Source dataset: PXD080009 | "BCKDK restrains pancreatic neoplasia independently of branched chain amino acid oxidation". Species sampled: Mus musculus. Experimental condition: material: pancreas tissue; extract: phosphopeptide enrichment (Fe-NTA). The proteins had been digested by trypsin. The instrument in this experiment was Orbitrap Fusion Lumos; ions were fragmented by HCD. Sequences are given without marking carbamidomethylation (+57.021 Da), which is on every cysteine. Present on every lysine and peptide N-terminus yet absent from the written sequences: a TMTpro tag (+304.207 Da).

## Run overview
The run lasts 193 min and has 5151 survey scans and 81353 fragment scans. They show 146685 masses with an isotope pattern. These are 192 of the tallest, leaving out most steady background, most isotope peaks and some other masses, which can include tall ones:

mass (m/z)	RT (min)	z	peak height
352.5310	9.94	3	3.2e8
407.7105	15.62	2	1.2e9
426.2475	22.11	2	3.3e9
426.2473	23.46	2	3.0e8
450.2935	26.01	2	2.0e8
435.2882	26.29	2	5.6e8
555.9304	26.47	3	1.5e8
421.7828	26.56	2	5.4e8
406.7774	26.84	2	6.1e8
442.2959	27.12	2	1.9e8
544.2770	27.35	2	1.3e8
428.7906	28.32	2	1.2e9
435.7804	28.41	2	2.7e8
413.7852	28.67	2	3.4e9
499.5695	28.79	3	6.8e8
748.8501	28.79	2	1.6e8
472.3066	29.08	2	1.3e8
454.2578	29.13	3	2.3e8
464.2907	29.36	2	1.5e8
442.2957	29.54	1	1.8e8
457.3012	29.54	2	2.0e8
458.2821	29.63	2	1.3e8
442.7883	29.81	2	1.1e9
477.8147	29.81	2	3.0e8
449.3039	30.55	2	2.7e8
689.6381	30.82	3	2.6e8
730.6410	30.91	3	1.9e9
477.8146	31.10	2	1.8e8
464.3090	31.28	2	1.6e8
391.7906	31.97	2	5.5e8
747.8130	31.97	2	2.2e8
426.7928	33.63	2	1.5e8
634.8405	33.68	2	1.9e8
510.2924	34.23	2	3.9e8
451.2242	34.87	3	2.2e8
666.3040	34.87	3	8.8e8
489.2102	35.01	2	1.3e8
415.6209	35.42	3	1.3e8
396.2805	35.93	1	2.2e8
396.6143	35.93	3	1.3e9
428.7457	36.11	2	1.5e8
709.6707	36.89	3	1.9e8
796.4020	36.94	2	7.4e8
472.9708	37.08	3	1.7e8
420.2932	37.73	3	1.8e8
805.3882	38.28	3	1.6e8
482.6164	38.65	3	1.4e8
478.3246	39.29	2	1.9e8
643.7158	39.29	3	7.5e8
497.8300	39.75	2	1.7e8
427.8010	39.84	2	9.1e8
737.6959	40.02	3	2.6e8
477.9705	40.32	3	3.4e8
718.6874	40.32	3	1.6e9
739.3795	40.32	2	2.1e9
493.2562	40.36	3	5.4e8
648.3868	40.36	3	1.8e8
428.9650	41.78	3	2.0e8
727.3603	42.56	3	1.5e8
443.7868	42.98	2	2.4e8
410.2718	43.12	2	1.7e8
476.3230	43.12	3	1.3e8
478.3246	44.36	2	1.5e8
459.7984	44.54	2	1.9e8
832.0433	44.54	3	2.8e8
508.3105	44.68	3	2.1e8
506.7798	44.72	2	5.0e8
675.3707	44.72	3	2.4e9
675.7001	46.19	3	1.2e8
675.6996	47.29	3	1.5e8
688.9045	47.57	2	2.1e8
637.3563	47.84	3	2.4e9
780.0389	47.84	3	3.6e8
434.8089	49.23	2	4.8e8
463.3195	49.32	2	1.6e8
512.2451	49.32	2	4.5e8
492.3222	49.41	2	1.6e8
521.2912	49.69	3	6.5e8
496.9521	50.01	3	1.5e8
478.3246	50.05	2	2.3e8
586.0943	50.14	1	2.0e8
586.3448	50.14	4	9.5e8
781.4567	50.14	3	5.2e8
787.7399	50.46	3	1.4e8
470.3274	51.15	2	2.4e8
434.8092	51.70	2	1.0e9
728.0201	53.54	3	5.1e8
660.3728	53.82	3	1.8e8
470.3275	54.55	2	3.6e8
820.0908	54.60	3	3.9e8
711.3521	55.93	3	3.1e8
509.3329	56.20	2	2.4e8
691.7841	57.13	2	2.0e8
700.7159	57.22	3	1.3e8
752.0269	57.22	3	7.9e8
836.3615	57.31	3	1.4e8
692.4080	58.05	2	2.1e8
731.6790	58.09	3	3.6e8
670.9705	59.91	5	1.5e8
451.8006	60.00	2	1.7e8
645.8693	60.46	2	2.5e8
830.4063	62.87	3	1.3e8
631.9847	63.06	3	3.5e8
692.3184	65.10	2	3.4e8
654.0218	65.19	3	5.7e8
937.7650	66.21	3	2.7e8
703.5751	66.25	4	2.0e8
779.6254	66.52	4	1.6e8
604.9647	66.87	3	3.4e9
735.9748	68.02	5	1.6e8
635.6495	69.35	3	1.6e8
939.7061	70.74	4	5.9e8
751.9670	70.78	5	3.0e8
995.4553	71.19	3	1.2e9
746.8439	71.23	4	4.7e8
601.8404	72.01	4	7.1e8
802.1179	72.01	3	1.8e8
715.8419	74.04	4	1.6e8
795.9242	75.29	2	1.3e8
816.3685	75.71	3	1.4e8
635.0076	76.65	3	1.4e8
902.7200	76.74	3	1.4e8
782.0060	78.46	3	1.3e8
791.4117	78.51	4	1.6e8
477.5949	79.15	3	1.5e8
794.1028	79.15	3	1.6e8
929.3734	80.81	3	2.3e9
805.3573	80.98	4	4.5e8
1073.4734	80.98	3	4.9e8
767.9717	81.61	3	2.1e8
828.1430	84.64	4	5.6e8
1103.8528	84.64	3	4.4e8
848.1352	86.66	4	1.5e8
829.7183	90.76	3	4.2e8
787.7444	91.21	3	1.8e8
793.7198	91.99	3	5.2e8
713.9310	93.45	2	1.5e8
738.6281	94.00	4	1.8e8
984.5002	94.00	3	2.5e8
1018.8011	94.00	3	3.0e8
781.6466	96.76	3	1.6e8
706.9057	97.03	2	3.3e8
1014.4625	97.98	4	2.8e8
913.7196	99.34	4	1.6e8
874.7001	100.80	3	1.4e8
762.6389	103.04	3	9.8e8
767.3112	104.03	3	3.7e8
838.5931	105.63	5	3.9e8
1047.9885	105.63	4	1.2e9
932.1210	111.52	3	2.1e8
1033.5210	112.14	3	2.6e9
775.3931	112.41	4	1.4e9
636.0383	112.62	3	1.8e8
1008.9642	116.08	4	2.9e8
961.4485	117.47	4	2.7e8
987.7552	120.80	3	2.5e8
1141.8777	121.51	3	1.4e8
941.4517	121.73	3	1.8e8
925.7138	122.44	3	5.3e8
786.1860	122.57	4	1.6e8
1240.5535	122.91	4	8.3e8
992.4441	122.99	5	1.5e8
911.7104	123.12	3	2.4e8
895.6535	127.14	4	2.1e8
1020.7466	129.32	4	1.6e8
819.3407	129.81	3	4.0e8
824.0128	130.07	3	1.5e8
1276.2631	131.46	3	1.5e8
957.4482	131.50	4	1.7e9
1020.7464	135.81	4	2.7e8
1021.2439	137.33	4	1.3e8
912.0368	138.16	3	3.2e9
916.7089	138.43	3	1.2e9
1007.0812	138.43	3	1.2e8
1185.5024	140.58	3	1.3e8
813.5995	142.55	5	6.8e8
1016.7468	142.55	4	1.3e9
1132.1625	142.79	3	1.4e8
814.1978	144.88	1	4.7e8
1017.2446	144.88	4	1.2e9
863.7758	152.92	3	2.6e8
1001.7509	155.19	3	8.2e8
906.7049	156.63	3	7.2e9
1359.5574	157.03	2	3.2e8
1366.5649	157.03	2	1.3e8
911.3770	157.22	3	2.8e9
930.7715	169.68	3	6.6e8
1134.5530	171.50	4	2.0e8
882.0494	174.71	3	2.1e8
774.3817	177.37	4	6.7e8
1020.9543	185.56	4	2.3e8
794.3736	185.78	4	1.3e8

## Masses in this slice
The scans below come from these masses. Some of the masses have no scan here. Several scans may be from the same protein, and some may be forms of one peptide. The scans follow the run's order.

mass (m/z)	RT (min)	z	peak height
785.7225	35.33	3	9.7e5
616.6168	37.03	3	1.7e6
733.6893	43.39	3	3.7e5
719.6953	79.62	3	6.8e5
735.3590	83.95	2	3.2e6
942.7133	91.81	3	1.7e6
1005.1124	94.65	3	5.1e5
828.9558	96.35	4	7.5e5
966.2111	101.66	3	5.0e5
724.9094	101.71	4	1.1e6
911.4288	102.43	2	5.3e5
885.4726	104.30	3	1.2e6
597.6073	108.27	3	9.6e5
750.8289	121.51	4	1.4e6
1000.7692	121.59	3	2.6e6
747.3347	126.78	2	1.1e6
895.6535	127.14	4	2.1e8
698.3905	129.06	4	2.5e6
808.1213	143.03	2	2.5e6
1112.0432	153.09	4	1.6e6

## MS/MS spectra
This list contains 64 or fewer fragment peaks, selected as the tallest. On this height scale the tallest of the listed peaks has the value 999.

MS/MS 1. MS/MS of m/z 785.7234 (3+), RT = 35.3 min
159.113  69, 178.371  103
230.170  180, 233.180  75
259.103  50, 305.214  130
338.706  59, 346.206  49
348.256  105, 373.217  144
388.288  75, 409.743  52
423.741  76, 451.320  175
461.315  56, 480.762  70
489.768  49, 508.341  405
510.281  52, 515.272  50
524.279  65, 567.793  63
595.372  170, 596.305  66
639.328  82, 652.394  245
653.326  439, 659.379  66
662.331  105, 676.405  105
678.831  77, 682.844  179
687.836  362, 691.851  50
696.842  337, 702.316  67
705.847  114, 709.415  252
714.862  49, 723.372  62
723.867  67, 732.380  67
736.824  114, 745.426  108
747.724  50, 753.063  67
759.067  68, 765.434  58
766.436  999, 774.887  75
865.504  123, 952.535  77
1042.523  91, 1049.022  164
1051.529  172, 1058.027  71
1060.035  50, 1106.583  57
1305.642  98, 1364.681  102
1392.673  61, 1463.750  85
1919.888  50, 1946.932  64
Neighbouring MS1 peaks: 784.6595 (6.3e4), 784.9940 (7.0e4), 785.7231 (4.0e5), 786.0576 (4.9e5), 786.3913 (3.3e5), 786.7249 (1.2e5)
Fragment matches: 766.44: y6 | 653.33: b11-H3PO4^2 | 508.34: y2 | 696.84: b12-H3PO4^2 | 709.42: y5 | 652.39: y4 | 451.32: y1 | 595.37: y3 | 373.22: b4-H3PO4^2 | 305.21: cleaved tag | 865.50: y7 | 736.82: b12-H2O^2 | 745.43: b4-H3PO4 | 676.41: b3 | 1305.64: b11-H3PO4 | 952.54: y8 | 423.74: b5-H3PO4^2 | 774.89: b14-H3PO4^2 | 480.76: b7-H3PO4^2 | 753.06: parent-H3PO4^3 | 702.32: b11^2 | 659.38: b3-NH3 | 596.31: b10-H3PO4^2 | 524.28: b8-H3PO4^2 | 567.79: b9-H3PO4^2 | 1392.67: b12-H3PO4 | 338.71: b3^2 | 1106.58: y10-NH3 | 461.32: b1 | 259.10: int SGN | 346.21: y5-H2O^2
Leading candidate: RTNS(+79.97)TGGSSGNSVGGGSGK, 0.98
Protein: ELKS/Rab6-interacting/CAST family member 1 (Erc1, Q99MI1)

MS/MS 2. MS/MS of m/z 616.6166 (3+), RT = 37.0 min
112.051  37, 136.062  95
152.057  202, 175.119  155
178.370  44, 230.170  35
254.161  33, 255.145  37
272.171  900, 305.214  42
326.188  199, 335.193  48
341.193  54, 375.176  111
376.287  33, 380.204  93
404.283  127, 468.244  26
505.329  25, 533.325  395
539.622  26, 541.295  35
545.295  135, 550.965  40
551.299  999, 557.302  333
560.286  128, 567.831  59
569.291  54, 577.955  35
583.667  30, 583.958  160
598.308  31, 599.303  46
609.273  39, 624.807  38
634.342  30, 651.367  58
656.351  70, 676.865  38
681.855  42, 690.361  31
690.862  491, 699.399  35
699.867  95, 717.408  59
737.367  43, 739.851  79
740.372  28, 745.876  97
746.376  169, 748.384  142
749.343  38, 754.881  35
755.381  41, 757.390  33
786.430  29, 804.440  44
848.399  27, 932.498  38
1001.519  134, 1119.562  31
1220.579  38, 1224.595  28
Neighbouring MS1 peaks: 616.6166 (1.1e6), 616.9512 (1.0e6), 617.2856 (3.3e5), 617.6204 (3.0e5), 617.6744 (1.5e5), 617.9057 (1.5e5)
Fragment matches: 272.17: y2 | 533.33: b2 | 326.19: y6-H3PO4^2 | 583.96: parent-H3PO4^3 | 175.12: y1 | 1001.52: b7-H3PO4 | 404.28: b1 | 375.18: y6^2 | 739.85: b11-H3PO4^2 | 656.35: b10-H3PO4^2 | 717.41: b4 | 651.37: y6-H3PO4 | 341.19: y3-H3PO4 | 804.44: b5 | 305.21: cleaved tag | 609.27: y11-H3PO4^2 | 932.50: b6 | 749.34: y6 | 255.15: y2-NH3 | 699.40: b4-H2O | 376.29: a1 | 254.16: y2-H2O | 786.43: b5-H2O | 505.33: a2
Leading candidate: VEPSSQS(+79.97)PGRS(+79.97)PR, 0.99
Protein: ELKS/Rab6-interacting/CAST family member 1 (Erc1, Q99MI1)

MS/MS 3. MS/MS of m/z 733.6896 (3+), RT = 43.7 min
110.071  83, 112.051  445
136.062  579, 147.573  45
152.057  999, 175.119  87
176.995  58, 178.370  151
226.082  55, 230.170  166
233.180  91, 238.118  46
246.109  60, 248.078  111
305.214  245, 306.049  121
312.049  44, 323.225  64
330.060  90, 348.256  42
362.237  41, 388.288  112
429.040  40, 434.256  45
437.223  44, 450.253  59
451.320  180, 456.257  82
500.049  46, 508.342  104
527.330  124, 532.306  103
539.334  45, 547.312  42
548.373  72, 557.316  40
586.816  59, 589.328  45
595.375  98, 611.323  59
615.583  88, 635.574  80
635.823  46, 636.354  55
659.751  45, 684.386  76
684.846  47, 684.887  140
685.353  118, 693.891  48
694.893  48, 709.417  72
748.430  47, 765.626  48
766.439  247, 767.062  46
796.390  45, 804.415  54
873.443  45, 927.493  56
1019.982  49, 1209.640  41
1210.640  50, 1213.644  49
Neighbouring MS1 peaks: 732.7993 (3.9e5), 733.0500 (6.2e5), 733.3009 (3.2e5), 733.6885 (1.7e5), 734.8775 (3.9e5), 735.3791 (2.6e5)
Against scan 1, this peptide measures about 156.10 Da lighter. Shared peaks include scan 1's y1, y2, y3, y5 and y6.
Fragment matches: 766.44: y6 | 305.21: cleaved tag | 451.32: y1 | 508.34: y2 | 595.38: y3 | 709.42: y5 | 804.42: b6-H3PO4 | 1210.64: y11 | 748.43: y6-H2O | 589.33: b3-H3PO4
Leading candidate: TNS(+79.97)TGGSSGNSVGGGSGK, 0.50; alternatively TNST(+79.97)GGSSGNSVGGGSGK, 0.15; alternatively T(+79.97)NSTGGSSGNSVGGGSGK, 0.15
These differ only in where the modification sits.
Protein: ELKS/Rab6-interacting/CAST family member 1 (Erc1, Q99MI1)

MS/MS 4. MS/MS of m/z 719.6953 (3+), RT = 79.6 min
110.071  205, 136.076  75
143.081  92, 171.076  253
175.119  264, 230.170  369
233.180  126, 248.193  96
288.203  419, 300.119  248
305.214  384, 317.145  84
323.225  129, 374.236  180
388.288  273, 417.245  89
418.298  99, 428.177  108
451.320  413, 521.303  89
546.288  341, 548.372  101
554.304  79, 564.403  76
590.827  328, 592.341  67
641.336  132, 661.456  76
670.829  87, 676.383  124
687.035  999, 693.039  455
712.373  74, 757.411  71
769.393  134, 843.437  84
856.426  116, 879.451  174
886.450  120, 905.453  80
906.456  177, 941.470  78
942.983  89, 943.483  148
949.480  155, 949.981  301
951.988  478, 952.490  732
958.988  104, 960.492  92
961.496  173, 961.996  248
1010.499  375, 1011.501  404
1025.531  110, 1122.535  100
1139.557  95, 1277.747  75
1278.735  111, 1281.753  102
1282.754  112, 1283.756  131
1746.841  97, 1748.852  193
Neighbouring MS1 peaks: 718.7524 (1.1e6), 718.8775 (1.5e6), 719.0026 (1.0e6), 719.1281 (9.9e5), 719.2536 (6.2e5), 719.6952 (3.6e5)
Fragment matches: 687.04: parent-H3PO4^3 | 288.20: y2 | 305.21: cleaved tag | 546.29: y4 | 590.83: y7^2 | 175.12: y1 | 879.45: b6-H3PO4 | 886.45: b11-H3PO4^2 | 417.25: y3 | 521.30: b2-H3PO4 | 843.44: y12^2 | 757.41: b9-H3PO4^2 | 592.34: b3-H3PO4
Leading candidate: S(+79.97)FAATDSKDEELR, 0.99
Protein: Solute carrier family 66 member 2 (Slc66a2, Q80XM9)

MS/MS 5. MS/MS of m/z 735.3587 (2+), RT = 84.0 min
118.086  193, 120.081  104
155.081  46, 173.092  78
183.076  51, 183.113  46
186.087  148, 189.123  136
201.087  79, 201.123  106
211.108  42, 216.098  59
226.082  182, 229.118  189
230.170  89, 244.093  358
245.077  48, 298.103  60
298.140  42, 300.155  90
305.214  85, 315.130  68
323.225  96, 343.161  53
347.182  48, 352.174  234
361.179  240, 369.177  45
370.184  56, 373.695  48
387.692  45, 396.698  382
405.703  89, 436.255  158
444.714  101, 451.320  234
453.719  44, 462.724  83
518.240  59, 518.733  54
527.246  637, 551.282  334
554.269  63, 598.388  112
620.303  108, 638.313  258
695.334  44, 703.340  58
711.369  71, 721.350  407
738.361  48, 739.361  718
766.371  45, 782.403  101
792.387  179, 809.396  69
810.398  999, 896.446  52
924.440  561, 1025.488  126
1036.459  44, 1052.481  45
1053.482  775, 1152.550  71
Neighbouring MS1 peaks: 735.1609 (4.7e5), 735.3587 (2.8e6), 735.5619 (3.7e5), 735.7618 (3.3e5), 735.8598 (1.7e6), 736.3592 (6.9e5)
Fragment matches: 1053.48: b6 | 305.21: cleaved tag | 809.40: y9 | 738.36: y8
Leading candidate: LY(+79.97)ATGYGAGGR, 0.30
Protein: E3 ubiquitin-protein ligase HERC2 (Herc2, Q4U2R1), if the peptide is right

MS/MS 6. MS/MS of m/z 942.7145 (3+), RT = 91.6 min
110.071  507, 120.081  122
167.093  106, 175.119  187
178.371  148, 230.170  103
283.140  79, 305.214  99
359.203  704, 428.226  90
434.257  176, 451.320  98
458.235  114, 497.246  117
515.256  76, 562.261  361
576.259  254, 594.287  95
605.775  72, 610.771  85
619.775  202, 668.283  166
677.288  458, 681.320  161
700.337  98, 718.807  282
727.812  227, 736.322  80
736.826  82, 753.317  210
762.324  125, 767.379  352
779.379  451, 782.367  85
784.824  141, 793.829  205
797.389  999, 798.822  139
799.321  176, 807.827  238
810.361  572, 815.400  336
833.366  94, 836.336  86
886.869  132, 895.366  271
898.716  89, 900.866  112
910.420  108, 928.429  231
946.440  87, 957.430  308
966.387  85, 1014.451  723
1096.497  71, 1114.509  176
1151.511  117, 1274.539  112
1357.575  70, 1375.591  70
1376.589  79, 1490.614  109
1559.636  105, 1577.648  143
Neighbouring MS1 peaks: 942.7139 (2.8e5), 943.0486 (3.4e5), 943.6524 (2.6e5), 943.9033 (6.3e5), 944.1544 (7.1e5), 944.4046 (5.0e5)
Fragment matches: 797.39: y8-H3PO4 | 1014.45: b6 | 359.20: y3 | 810.36: b4 | 110.07: Imm-H | 677.29: b9^2 | 957.43: b5 | 718.81: b10-H2O^2 | 895.37: y8 | 576.26: b7^2 | 807.83: b11^2 | 928.43: y9-H3PO4 | 727.81: b10^2 | 619.78: b8^2 | 175.12: y1 | 1114.51: y10-H3PO4 | 799.32: b11-H2O^2+i | 434.26: b1 | 668.28: b9-H2O^2 | 681.32: b3 | 1577.65: y14-H3PO4 | 798.82: b11-H2O^2 | 120.08: Imm-F | 1151.51: b7 | 900.87: b12^2 | 1274.54: y11-H3PO4 | 1490.61: y13-H3PO4 | 305.21: cleaved tag | 700.34: y7-H3PO4 | 594.29: b2 | 428.23: y4-H3PO4 | 610.77: b8-H2O^2 | 782.37: a4 | 966.39: b13^2 | 1376.59: y12-H3PO4+i | 283.14: int PGQ | 515.26: y5-H3PO4 | 1375.59: y12-H3PO4
Leading candidate: ECSEFGHSDTCWMPGQSS(+79.97)PSR, 0.95
Protein: Protocadherin 1 (Pcdh1, F7BJK1)

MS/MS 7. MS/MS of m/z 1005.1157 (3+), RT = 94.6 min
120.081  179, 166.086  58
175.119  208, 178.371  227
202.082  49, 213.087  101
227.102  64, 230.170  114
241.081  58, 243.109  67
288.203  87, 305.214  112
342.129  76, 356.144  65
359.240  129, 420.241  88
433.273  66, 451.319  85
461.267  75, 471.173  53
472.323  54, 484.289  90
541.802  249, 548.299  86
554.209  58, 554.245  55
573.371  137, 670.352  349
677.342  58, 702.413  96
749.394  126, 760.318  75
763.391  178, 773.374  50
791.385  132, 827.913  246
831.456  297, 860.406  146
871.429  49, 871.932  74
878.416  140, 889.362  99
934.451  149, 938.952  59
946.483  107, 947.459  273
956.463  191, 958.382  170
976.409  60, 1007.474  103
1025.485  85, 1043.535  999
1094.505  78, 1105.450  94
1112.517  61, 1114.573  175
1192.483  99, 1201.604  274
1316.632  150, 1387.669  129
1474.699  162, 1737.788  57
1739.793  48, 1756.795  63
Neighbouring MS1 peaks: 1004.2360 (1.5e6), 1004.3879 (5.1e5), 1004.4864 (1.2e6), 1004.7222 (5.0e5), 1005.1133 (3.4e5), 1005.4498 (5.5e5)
Fragment matches: 1043.54: y9 | 831.46: y7 | 1201.60: y11 | 175.12: y1 | 120.08: Imm-F | 1114.57: y10 | 958.38: b6-H2O | 1474.70: y14 | 1316.63: y12 | 878.42: b6-H3PO4 | 573.37: y5 | 791.39: b5-H3PO4 | 359.24: y3 | 1387.67: y13 | 305.21: cleaved tag | 946.48: y8 | 213.09: int PD | 1192.48: b8-H2O | 889.36: b5 | 702.41: y6 | 1105.45: b7-H2O | 288.20: y2 | 548.30: b3-H3PO4 | 1025.49: b7-H3PO4 | 342.13: int PDE | 461.27: b2-H3PO4 | 760.32: b4 | 243.11: int NQ | 1112.52: b8-H3PO4 | 472.32: y4 | 471.17: int PDEE | 202.08: int SN
Leading candidate: SS(+79.97)SNESFSSNQSADSAPDEETLALR, 0.55; alternatively SSS(+79.97)NESFSSNQSADSAPDEETLALR, 0.25; alternatively S(+79.97)SSNESFSSNQSADSAPDEETLALR, 0.15
These differ only in where the modification sits.
Protein: Uncharacterized protein KIAA0513 (Kiaa0513, Q8R0A7)

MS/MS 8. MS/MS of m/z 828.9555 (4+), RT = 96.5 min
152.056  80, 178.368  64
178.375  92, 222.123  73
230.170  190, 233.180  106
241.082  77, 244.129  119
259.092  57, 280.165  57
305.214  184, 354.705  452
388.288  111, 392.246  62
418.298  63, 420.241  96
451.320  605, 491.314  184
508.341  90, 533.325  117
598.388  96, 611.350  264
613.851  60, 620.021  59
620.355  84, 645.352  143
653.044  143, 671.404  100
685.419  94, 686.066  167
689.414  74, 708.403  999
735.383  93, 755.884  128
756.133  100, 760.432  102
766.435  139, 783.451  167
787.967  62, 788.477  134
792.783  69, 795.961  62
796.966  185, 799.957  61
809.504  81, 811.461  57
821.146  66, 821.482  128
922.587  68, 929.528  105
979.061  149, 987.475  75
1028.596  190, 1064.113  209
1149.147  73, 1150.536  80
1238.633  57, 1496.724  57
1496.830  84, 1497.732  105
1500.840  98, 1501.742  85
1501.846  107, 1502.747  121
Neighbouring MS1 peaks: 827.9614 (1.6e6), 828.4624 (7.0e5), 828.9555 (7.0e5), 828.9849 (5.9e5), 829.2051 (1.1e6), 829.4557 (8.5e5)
Fragment matches: 708.40: y3 | 451.32: y1 | 354.71: y3^2 | 611.35: y2 | 1064.11: b15^2 | 1028.60: b14^2 | 305.21: cleaved tag | 686.07: b14^3 | 979.06: b13^2 | 653.04: b13^3 | 821.48: y4 | 929.53: b12^2 | 620.36: b12^3+i | 1149.15: b17-H3PO4^2 | 787.97: b9^2 | 620.02: b12^3
Leading candidate: MERPGPGIKPGEVVATS(+79.97)PLPCK, 0.80; alternatively MERPGPGIKPGEVVAT(+79.97)SPLPCK, 0.10
These differ only in where the modification sits.
Protein: Inositol-3-phosphate synthase 1 (Isyna1, Q9JHU9)

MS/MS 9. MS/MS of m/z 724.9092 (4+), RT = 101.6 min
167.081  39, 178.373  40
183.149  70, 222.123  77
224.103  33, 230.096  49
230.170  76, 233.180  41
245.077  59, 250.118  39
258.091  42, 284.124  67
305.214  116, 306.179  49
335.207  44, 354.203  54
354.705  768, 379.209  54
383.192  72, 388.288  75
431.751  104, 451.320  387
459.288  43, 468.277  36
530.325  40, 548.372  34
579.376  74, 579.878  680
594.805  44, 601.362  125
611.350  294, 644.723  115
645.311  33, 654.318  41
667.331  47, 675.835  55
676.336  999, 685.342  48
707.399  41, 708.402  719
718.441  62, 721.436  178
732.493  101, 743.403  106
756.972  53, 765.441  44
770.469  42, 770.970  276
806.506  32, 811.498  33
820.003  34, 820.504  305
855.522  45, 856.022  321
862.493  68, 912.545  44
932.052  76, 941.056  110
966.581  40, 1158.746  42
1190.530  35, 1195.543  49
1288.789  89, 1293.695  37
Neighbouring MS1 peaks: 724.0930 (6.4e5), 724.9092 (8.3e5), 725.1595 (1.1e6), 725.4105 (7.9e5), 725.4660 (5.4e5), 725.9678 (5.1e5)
Fragment matches: 354.71: y3^2 | 708.40: y3 | 579.88: b6^2 | 451.32: y1 | 856.02: b12^2 | 820.50: b11^2 | 611.35: y2 | 770.97: b10^2 | 721.44: b9^2 | 305.21: cleaved tag | 941.06: b14-H3PO4^2 | 383.19: int PGEV | 284.12: int PGE | 306.18: y2^2 | 230.10: int PC-CO | 459.29: b2 | 258.09: int PC | 1158.75: b6 | 811.50: b11-H2O^2
Leading candidate: PGPGIKPGEVVATS(+79.97)PLPCK, 0.85; alternatively PGPGIKPGEVVAT(+79.97)SPLPCK, 0.10
These differ only in where the modification sits.
Protein: Inositol-3-phosphate synthase 1 (Isyna1, Q9JHU9)

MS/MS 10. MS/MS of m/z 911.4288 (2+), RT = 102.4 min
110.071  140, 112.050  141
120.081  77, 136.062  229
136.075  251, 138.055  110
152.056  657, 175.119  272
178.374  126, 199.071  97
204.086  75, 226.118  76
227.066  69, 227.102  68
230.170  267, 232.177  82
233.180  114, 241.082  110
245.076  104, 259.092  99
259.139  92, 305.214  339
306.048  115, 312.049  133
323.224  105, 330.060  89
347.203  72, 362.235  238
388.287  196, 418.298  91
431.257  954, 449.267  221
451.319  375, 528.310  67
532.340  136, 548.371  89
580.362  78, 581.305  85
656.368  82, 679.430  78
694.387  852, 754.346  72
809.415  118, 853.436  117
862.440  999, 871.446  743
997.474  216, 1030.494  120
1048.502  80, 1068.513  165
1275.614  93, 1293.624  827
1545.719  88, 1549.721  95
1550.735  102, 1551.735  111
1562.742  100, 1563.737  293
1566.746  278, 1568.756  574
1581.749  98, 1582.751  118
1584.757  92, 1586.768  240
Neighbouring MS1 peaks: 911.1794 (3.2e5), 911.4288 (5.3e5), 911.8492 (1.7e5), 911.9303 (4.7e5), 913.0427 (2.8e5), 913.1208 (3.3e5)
Fragment matches: 862.44: parent-H3PO4^2 | 431.26: b2-H3PO4 | 694.39: y6 | 1293.62: y12 | 305.21: cleaved tag | 175.12: y1 | 362.24: b1 | 997.47: y9 | 1068.51: y10 | 1030.49: b8-H3PO4 | 809.42: y7 | 1275.61: y12-H2O | 259.14: y2-NH3 | 581.31: y5 | 656.37: b4-H3PO4 | 120.08: Imm-F | 226.12: int PQ | 754.35: b4 | 347.20: y3 | 528.31: b3-H3PO4
Leading candidate: GS(+79.97)PQAGMDLSFATR, 0.99
Protein: Beta-1-syntrophin (Sntb1, Q99L88)

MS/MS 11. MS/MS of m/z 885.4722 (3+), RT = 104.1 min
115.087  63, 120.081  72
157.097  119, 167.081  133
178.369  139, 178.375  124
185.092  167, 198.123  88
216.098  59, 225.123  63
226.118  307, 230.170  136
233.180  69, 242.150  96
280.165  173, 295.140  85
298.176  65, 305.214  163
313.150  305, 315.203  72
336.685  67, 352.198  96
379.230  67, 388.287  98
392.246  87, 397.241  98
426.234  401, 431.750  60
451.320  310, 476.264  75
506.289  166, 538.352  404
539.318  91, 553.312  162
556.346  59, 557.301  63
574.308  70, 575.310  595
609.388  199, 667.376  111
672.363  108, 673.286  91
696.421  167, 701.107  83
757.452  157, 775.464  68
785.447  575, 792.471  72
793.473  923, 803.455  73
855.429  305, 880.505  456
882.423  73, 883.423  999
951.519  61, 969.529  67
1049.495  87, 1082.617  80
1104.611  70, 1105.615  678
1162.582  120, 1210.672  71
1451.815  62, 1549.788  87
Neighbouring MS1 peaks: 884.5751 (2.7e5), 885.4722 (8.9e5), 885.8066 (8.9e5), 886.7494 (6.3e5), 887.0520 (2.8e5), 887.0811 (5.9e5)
Fragment matches: 883.42: b5 | 793.47: y5 | 1105.62: y8 | 575.31: b3-H3PO4 | 785.45: b5-H3PO4 | 880.51: y6 | 538.35: y2 | 426.23: int PSIQ | 451.32: y1 | 226.12: int QP | 855.43: a5 | 313.15: int PQS | 609.39: y3 | 280.17: int LPS-H2O | 696.42: y4 | 185.09: int PS | 506.29: b2 | 305.21: cleaved tag | 553.31: y8^2 | 167.08: int PS-H2O | 1162.58: b8-H2O | 157.10: int PS-CO | 667.38: int PSIQLQ | 672.36: b4-H3PO4 | 397.24: y5^2 | 242.15: int IQ | 673.29: b3 | 539.32: int PSIQL | 198.12: int QP-CO | 1049.50: b7-H2O | 392.25: b1 | 1549.79: b11 | 295.14: int PQS-H2O | 1082.62: b8-H3PO4 | 1210.67: b9-H3PO4 | 775.46: y5-H2O | 969.53: b7-H3PO4 | 298.18: int LPS | 1451.82: b11-H3PO4 | 431.75: y6-H2O^2 | 216.10: int QS
Leading candidate: SNS(+79.97)PLPSIQLQPQSPSASK, 0.99
Protein: Protocadherin 1 (Pcdh1, F7BJK1)

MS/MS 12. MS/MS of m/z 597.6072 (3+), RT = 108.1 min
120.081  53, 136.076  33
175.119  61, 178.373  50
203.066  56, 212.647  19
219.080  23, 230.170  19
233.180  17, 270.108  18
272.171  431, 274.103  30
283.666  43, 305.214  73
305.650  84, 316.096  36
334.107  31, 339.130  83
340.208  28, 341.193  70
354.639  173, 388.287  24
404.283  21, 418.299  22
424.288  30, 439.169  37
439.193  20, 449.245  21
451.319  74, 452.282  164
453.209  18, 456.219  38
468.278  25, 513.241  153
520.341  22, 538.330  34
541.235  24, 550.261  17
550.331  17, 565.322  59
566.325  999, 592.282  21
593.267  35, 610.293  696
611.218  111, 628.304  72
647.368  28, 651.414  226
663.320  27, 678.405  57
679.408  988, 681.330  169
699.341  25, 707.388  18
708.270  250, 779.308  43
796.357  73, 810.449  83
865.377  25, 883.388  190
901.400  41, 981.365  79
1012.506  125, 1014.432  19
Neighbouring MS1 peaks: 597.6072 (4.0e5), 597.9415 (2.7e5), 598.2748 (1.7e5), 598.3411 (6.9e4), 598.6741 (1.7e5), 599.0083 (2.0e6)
Fragment matches: 566.33: b2 | 679.41: b3 | 610.29: y6-H3PO4 | 272.17: y2 | 708.27: y6 | 651.41: a3 | 883.39: y9-H3PO4 | 354.64: y6^2 | 681.33: y7-H3PO4 | 452.28: b1 | 513.24: y5-H3PO4 | 1012.51: b6 | 611.22: y5 | 305.65: y6-H3PO4^2 | 810.45: b4 | 981.37: y9 | 305.21: cleaved tag | 796.36: y8-H3PO4 | 341.19: y3-H3PO4 | 175.12: y1 | 203.07: int SD | 120.08: Imm-F | 779.31: y7 | 456.22: y4-H3PO4 | 439.17: y3 | 316.10: int MSD-H2O | 538.33: a2 | 334.11: int MSD | 274.10: int SDA | 424.29: a1 | 219.08: int MS | 1014.43: y10-H3PO4 | 270.11: int PGD
Leading candidate: FNLMSDAPGDS(+79.97)PR, 0.99
Protein: Protocadherin 1 (Pcdh1, F7BJK1)

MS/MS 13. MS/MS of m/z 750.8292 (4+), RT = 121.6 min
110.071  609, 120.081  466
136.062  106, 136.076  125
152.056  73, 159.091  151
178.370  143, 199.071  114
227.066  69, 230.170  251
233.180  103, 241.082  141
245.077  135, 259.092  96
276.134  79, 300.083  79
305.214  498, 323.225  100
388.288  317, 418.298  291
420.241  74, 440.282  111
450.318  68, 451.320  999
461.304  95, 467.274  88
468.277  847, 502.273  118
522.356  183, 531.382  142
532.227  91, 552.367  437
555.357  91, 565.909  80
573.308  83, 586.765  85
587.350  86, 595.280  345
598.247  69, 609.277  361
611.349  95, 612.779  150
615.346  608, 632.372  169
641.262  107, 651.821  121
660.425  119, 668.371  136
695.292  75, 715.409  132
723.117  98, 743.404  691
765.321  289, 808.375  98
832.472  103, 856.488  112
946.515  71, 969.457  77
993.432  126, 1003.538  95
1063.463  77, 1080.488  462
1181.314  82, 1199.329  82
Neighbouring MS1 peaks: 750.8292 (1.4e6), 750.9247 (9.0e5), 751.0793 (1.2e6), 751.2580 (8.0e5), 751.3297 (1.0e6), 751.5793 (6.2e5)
Fragment matches: 451.32: y1 | 305.21: cleaved tag | 1080.49: y7-H2O | 418.30: b1 | 531.38: b2 | 668.37: y3 | 660.43: b3 | 832.47: b5 | 1003.54: b7 | 611.35: y2 | 969.46: y6 | 946.52: b6
Leading candidate: ILEGDNGLDS(+79.97)DMEEEADDGCK, 0.99
Protein: Caspase activity and apoptosis inhibitor 1 (Caap1, Q8VDY9)

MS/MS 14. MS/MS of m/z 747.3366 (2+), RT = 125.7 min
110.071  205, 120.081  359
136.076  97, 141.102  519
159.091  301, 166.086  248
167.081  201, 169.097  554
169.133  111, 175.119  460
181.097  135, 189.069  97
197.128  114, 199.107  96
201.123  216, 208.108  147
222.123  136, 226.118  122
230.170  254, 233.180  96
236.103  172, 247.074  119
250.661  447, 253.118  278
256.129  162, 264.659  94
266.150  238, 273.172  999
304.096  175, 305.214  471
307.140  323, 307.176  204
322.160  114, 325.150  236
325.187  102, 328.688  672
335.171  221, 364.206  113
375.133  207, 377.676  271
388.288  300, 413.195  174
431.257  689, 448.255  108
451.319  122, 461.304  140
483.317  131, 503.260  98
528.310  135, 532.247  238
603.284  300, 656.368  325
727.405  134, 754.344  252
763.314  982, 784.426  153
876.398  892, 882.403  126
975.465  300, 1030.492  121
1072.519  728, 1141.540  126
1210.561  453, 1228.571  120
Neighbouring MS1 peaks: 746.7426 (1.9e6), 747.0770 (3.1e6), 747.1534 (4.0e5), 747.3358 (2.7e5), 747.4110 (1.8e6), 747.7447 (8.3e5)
Fragment matches: 431.26: b2-H3PO4 | 305.21: cleaved tag | 120.08: Imm-F | 656.37: b4-H3PO4 | 253.12: y2 | 754.34: b4 | 166.09: y1 | 784.43: b6-H3PO4 | 528.31: b3-H3PO4 | 727.41: b5-H3PO4 | 882.40: b6 | 1030.49: b8-H3PO4
Leading candidate: GS(+79.97)PQAGMDLSF, 0.99
Protein: Beta-1-syntrophin (Sntb1, Q99L88)

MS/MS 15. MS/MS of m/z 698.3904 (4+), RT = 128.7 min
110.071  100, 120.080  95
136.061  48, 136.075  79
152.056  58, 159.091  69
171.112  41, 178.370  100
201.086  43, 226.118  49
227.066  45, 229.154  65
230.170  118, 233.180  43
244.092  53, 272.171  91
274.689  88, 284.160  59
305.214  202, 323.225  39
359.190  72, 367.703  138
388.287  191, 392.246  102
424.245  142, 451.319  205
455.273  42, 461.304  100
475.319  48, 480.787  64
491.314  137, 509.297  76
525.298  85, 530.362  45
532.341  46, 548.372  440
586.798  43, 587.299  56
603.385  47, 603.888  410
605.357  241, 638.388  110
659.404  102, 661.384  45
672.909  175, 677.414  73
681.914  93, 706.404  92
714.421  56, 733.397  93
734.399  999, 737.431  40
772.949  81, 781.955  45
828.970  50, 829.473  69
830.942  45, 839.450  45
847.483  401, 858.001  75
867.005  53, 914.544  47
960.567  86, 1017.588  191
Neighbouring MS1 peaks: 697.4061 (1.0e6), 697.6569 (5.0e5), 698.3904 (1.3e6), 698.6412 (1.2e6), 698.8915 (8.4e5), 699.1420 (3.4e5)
Fragment matches: 734.40: b4 | 548.37: y2 | 603.89: y5^2 | 847.48: b5 | 605.36: b3 | 451.32: y1 | 305.21: cleaved tag | 1017.59: b7 | 491.31: b2 | 659.40: y3-H2O | 392.25: b1 | 681.91: y7-H3PO4^2 | 706.40: a4 | 274.69: y2^2 | 960.57: b6 | 677.41: y3 | 829.47: b5-H2O | 867.01: y11-H3PO4^2 | 244.09: int NE | 830.94: y9^2 | 781.96: y9-H3PO4^2 | 530.36: y2-H2O | 201.09: int AE | 171.11: int LG
Leading candidate: SVNEILGLAESS(+79.97)PKEPK, 0.90; alternatively SVNEILGLAES(+79.97)SPKEPK, 0.10
These differ only in where the modification sits.
Protein: Caspase activity and apoptosis inhibitor 1 (Caap1, Q8VDY9)

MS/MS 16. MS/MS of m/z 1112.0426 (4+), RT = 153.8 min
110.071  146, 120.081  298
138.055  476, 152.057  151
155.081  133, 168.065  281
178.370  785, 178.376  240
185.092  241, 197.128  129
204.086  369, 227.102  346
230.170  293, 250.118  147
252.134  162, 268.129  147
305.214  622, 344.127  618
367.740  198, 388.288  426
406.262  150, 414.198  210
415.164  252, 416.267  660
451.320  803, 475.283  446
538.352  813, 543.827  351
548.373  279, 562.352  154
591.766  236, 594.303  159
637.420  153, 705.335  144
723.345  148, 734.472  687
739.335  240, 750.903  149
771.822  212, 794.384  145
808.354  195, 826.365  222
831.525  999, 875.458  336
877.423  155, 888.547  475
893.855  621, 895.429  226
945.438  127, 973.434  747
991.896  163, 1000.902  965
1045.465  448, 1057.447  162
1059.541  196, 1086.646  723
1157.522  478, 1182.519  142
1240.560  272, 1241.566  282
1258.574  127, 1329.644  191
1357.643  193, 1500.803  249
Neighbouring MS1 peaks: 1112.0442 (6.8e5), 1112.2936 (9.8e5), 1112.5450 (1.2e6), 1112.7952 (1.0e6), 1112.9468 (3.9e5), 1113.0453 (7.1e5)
Fragment matches: 831.53: y5 | 538.35: y2 | 451.32: y1 | 973.43: b6-H2O | 1086.65: y8 | 734.47: y4 | 416.27: y5^2 | 305.21: cleaved tag | 344.13: int PMD | 1157.52: b8-H2O | 888.55: y6 | 475.28: b2-H3PO4 | 543.83: y8^2 | 120.08: Imm-F | 415.16: int PMDA | 1500.80: y12 | 185.09: int PS | 739.34: b4-H2O | 826.37: b5-H2O | 414.20: int PSTQ | 367.74: y4^2 | 1059.54: y18-NH3^2 | 252.13: int PPG | 637.42: y3 | 406.26: b1 | 750.90: y12^2 | 155.08: int PG | 197.13: int VP
Leading candidate: TS(+79.97)PSSFPSPSTQPPGPSWTATFDTVPMDAPTGPPVSK, 0.90
Protein: Serine/threonine-protein phosphatase 6 regulatory subunit 1 (Ppp6r1, Q7TSI3)

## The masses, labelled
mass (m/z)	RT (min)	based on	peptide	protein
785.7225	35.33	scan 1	RTNS(+79.97)TGGSSGNSVGGGSGK	Erc1
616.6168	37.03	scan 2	VEPSSQS(+79.97)PGRS(+79.97)PR	Erc1
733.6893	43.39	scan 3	TNS(+79.97)TGGSSGNSVGGGSGK (site uncertain)	Erc1
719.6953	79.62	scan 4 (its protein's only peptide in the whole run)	S(+79.97)FAATDSKDEELR	Slc66a2 (rests on one peptide)
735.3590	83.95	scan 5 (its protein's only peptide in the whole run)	LY(+79.97)ATGYGAGGR (only a guess)	Herc2, if the peptide is right (rests on one peptide)
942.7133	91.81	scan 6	ECSEFGHSDTCWMPGQSS(+79.97)PSR	Pcdh1
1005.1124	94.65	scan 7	SS(+79.97)SNESFSSNQSADSAPDEETLALR (site uncertain)	Kiaa0513
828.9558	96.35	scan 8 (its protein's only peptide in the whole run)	MERPGPGIKPGEVVATS(+79.97)PLPCK (site uncertain)	Isyna1 (rests on one peptide)
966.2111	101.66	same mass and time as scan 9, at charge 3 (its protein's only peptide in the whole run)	PGPGIKPGEVVATS(+79.97)PLPCK (site uncertain)	Isyna1 (rests on one peptide)
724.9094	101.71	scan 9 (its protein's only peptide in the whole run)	PGPGIKPGEVVATS(+79.97)PLPCK (site uncertain)	Isyna1 (rests on one peptide)
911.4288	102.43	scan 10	GS(+79.97)PQAGMDLSFATR	Sntb1
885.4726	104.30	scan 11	SNS(+79.97)PLPSIQLQPQSPSASK	Pcdh1
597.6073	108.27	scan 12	FNLMSDAPGDS(+79.97)PR	Pcdh1
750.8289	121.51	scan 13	ILEGDNGLDS(+79.97)DMEEEADDGCK	Caap1
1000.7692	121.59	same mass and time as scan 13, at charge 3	ILEGDNGLDS(+79.97)DMEEEADDGCK	Caap1
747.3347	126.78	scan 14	GS(+79.97)PQAGMDLSF	Sntb1
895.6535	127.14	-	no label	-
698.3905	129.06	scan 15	SVNEILGLAESS(+79.97)PKEPK (site uncertain)	Caap1
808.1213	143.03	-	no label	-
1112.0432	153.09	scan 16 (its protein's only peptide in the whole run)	TS(+79.97)PSSFPSPSTQPPGPSWTATFDTVPMDAPTGPPVSK	Ppp6r1 (rests on one peptide)

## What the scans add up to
- Scans 1, 2 and 3: 3 peptides of ELKS/Rab6-interacting/CAST family member 1 (Erc1, Q99MI1). These scans cover residues 11-23 and 34-52 of its 1120 residues.
- Scans 6, 11 and 12: 3 peptides of Protocadherin 1 (Pcdh1, F7BJK1). These scans cover residues 778-790, 810-828 and 962-982 of its 1077 residues.
- Scans 8 and 9: 2 peptides of Inositol-3-phosphate synthase 1 (Isyna1, Q9JHU9). These scans cover residues 508-529 of its 557 residues.
- Scans 10 and 14: 2 peptides of Beta-1-syntrophin (Sntb1, Q99L88). These scans cover residues 387-400 of its 537 residues.
- Scans 13 and 15: 2 peptides of Caspase activity and apoptosis inhibitor 1 (Caap1, Q8VDY9). These scans cover residues 174-194 and 296-312 of its 356 residues.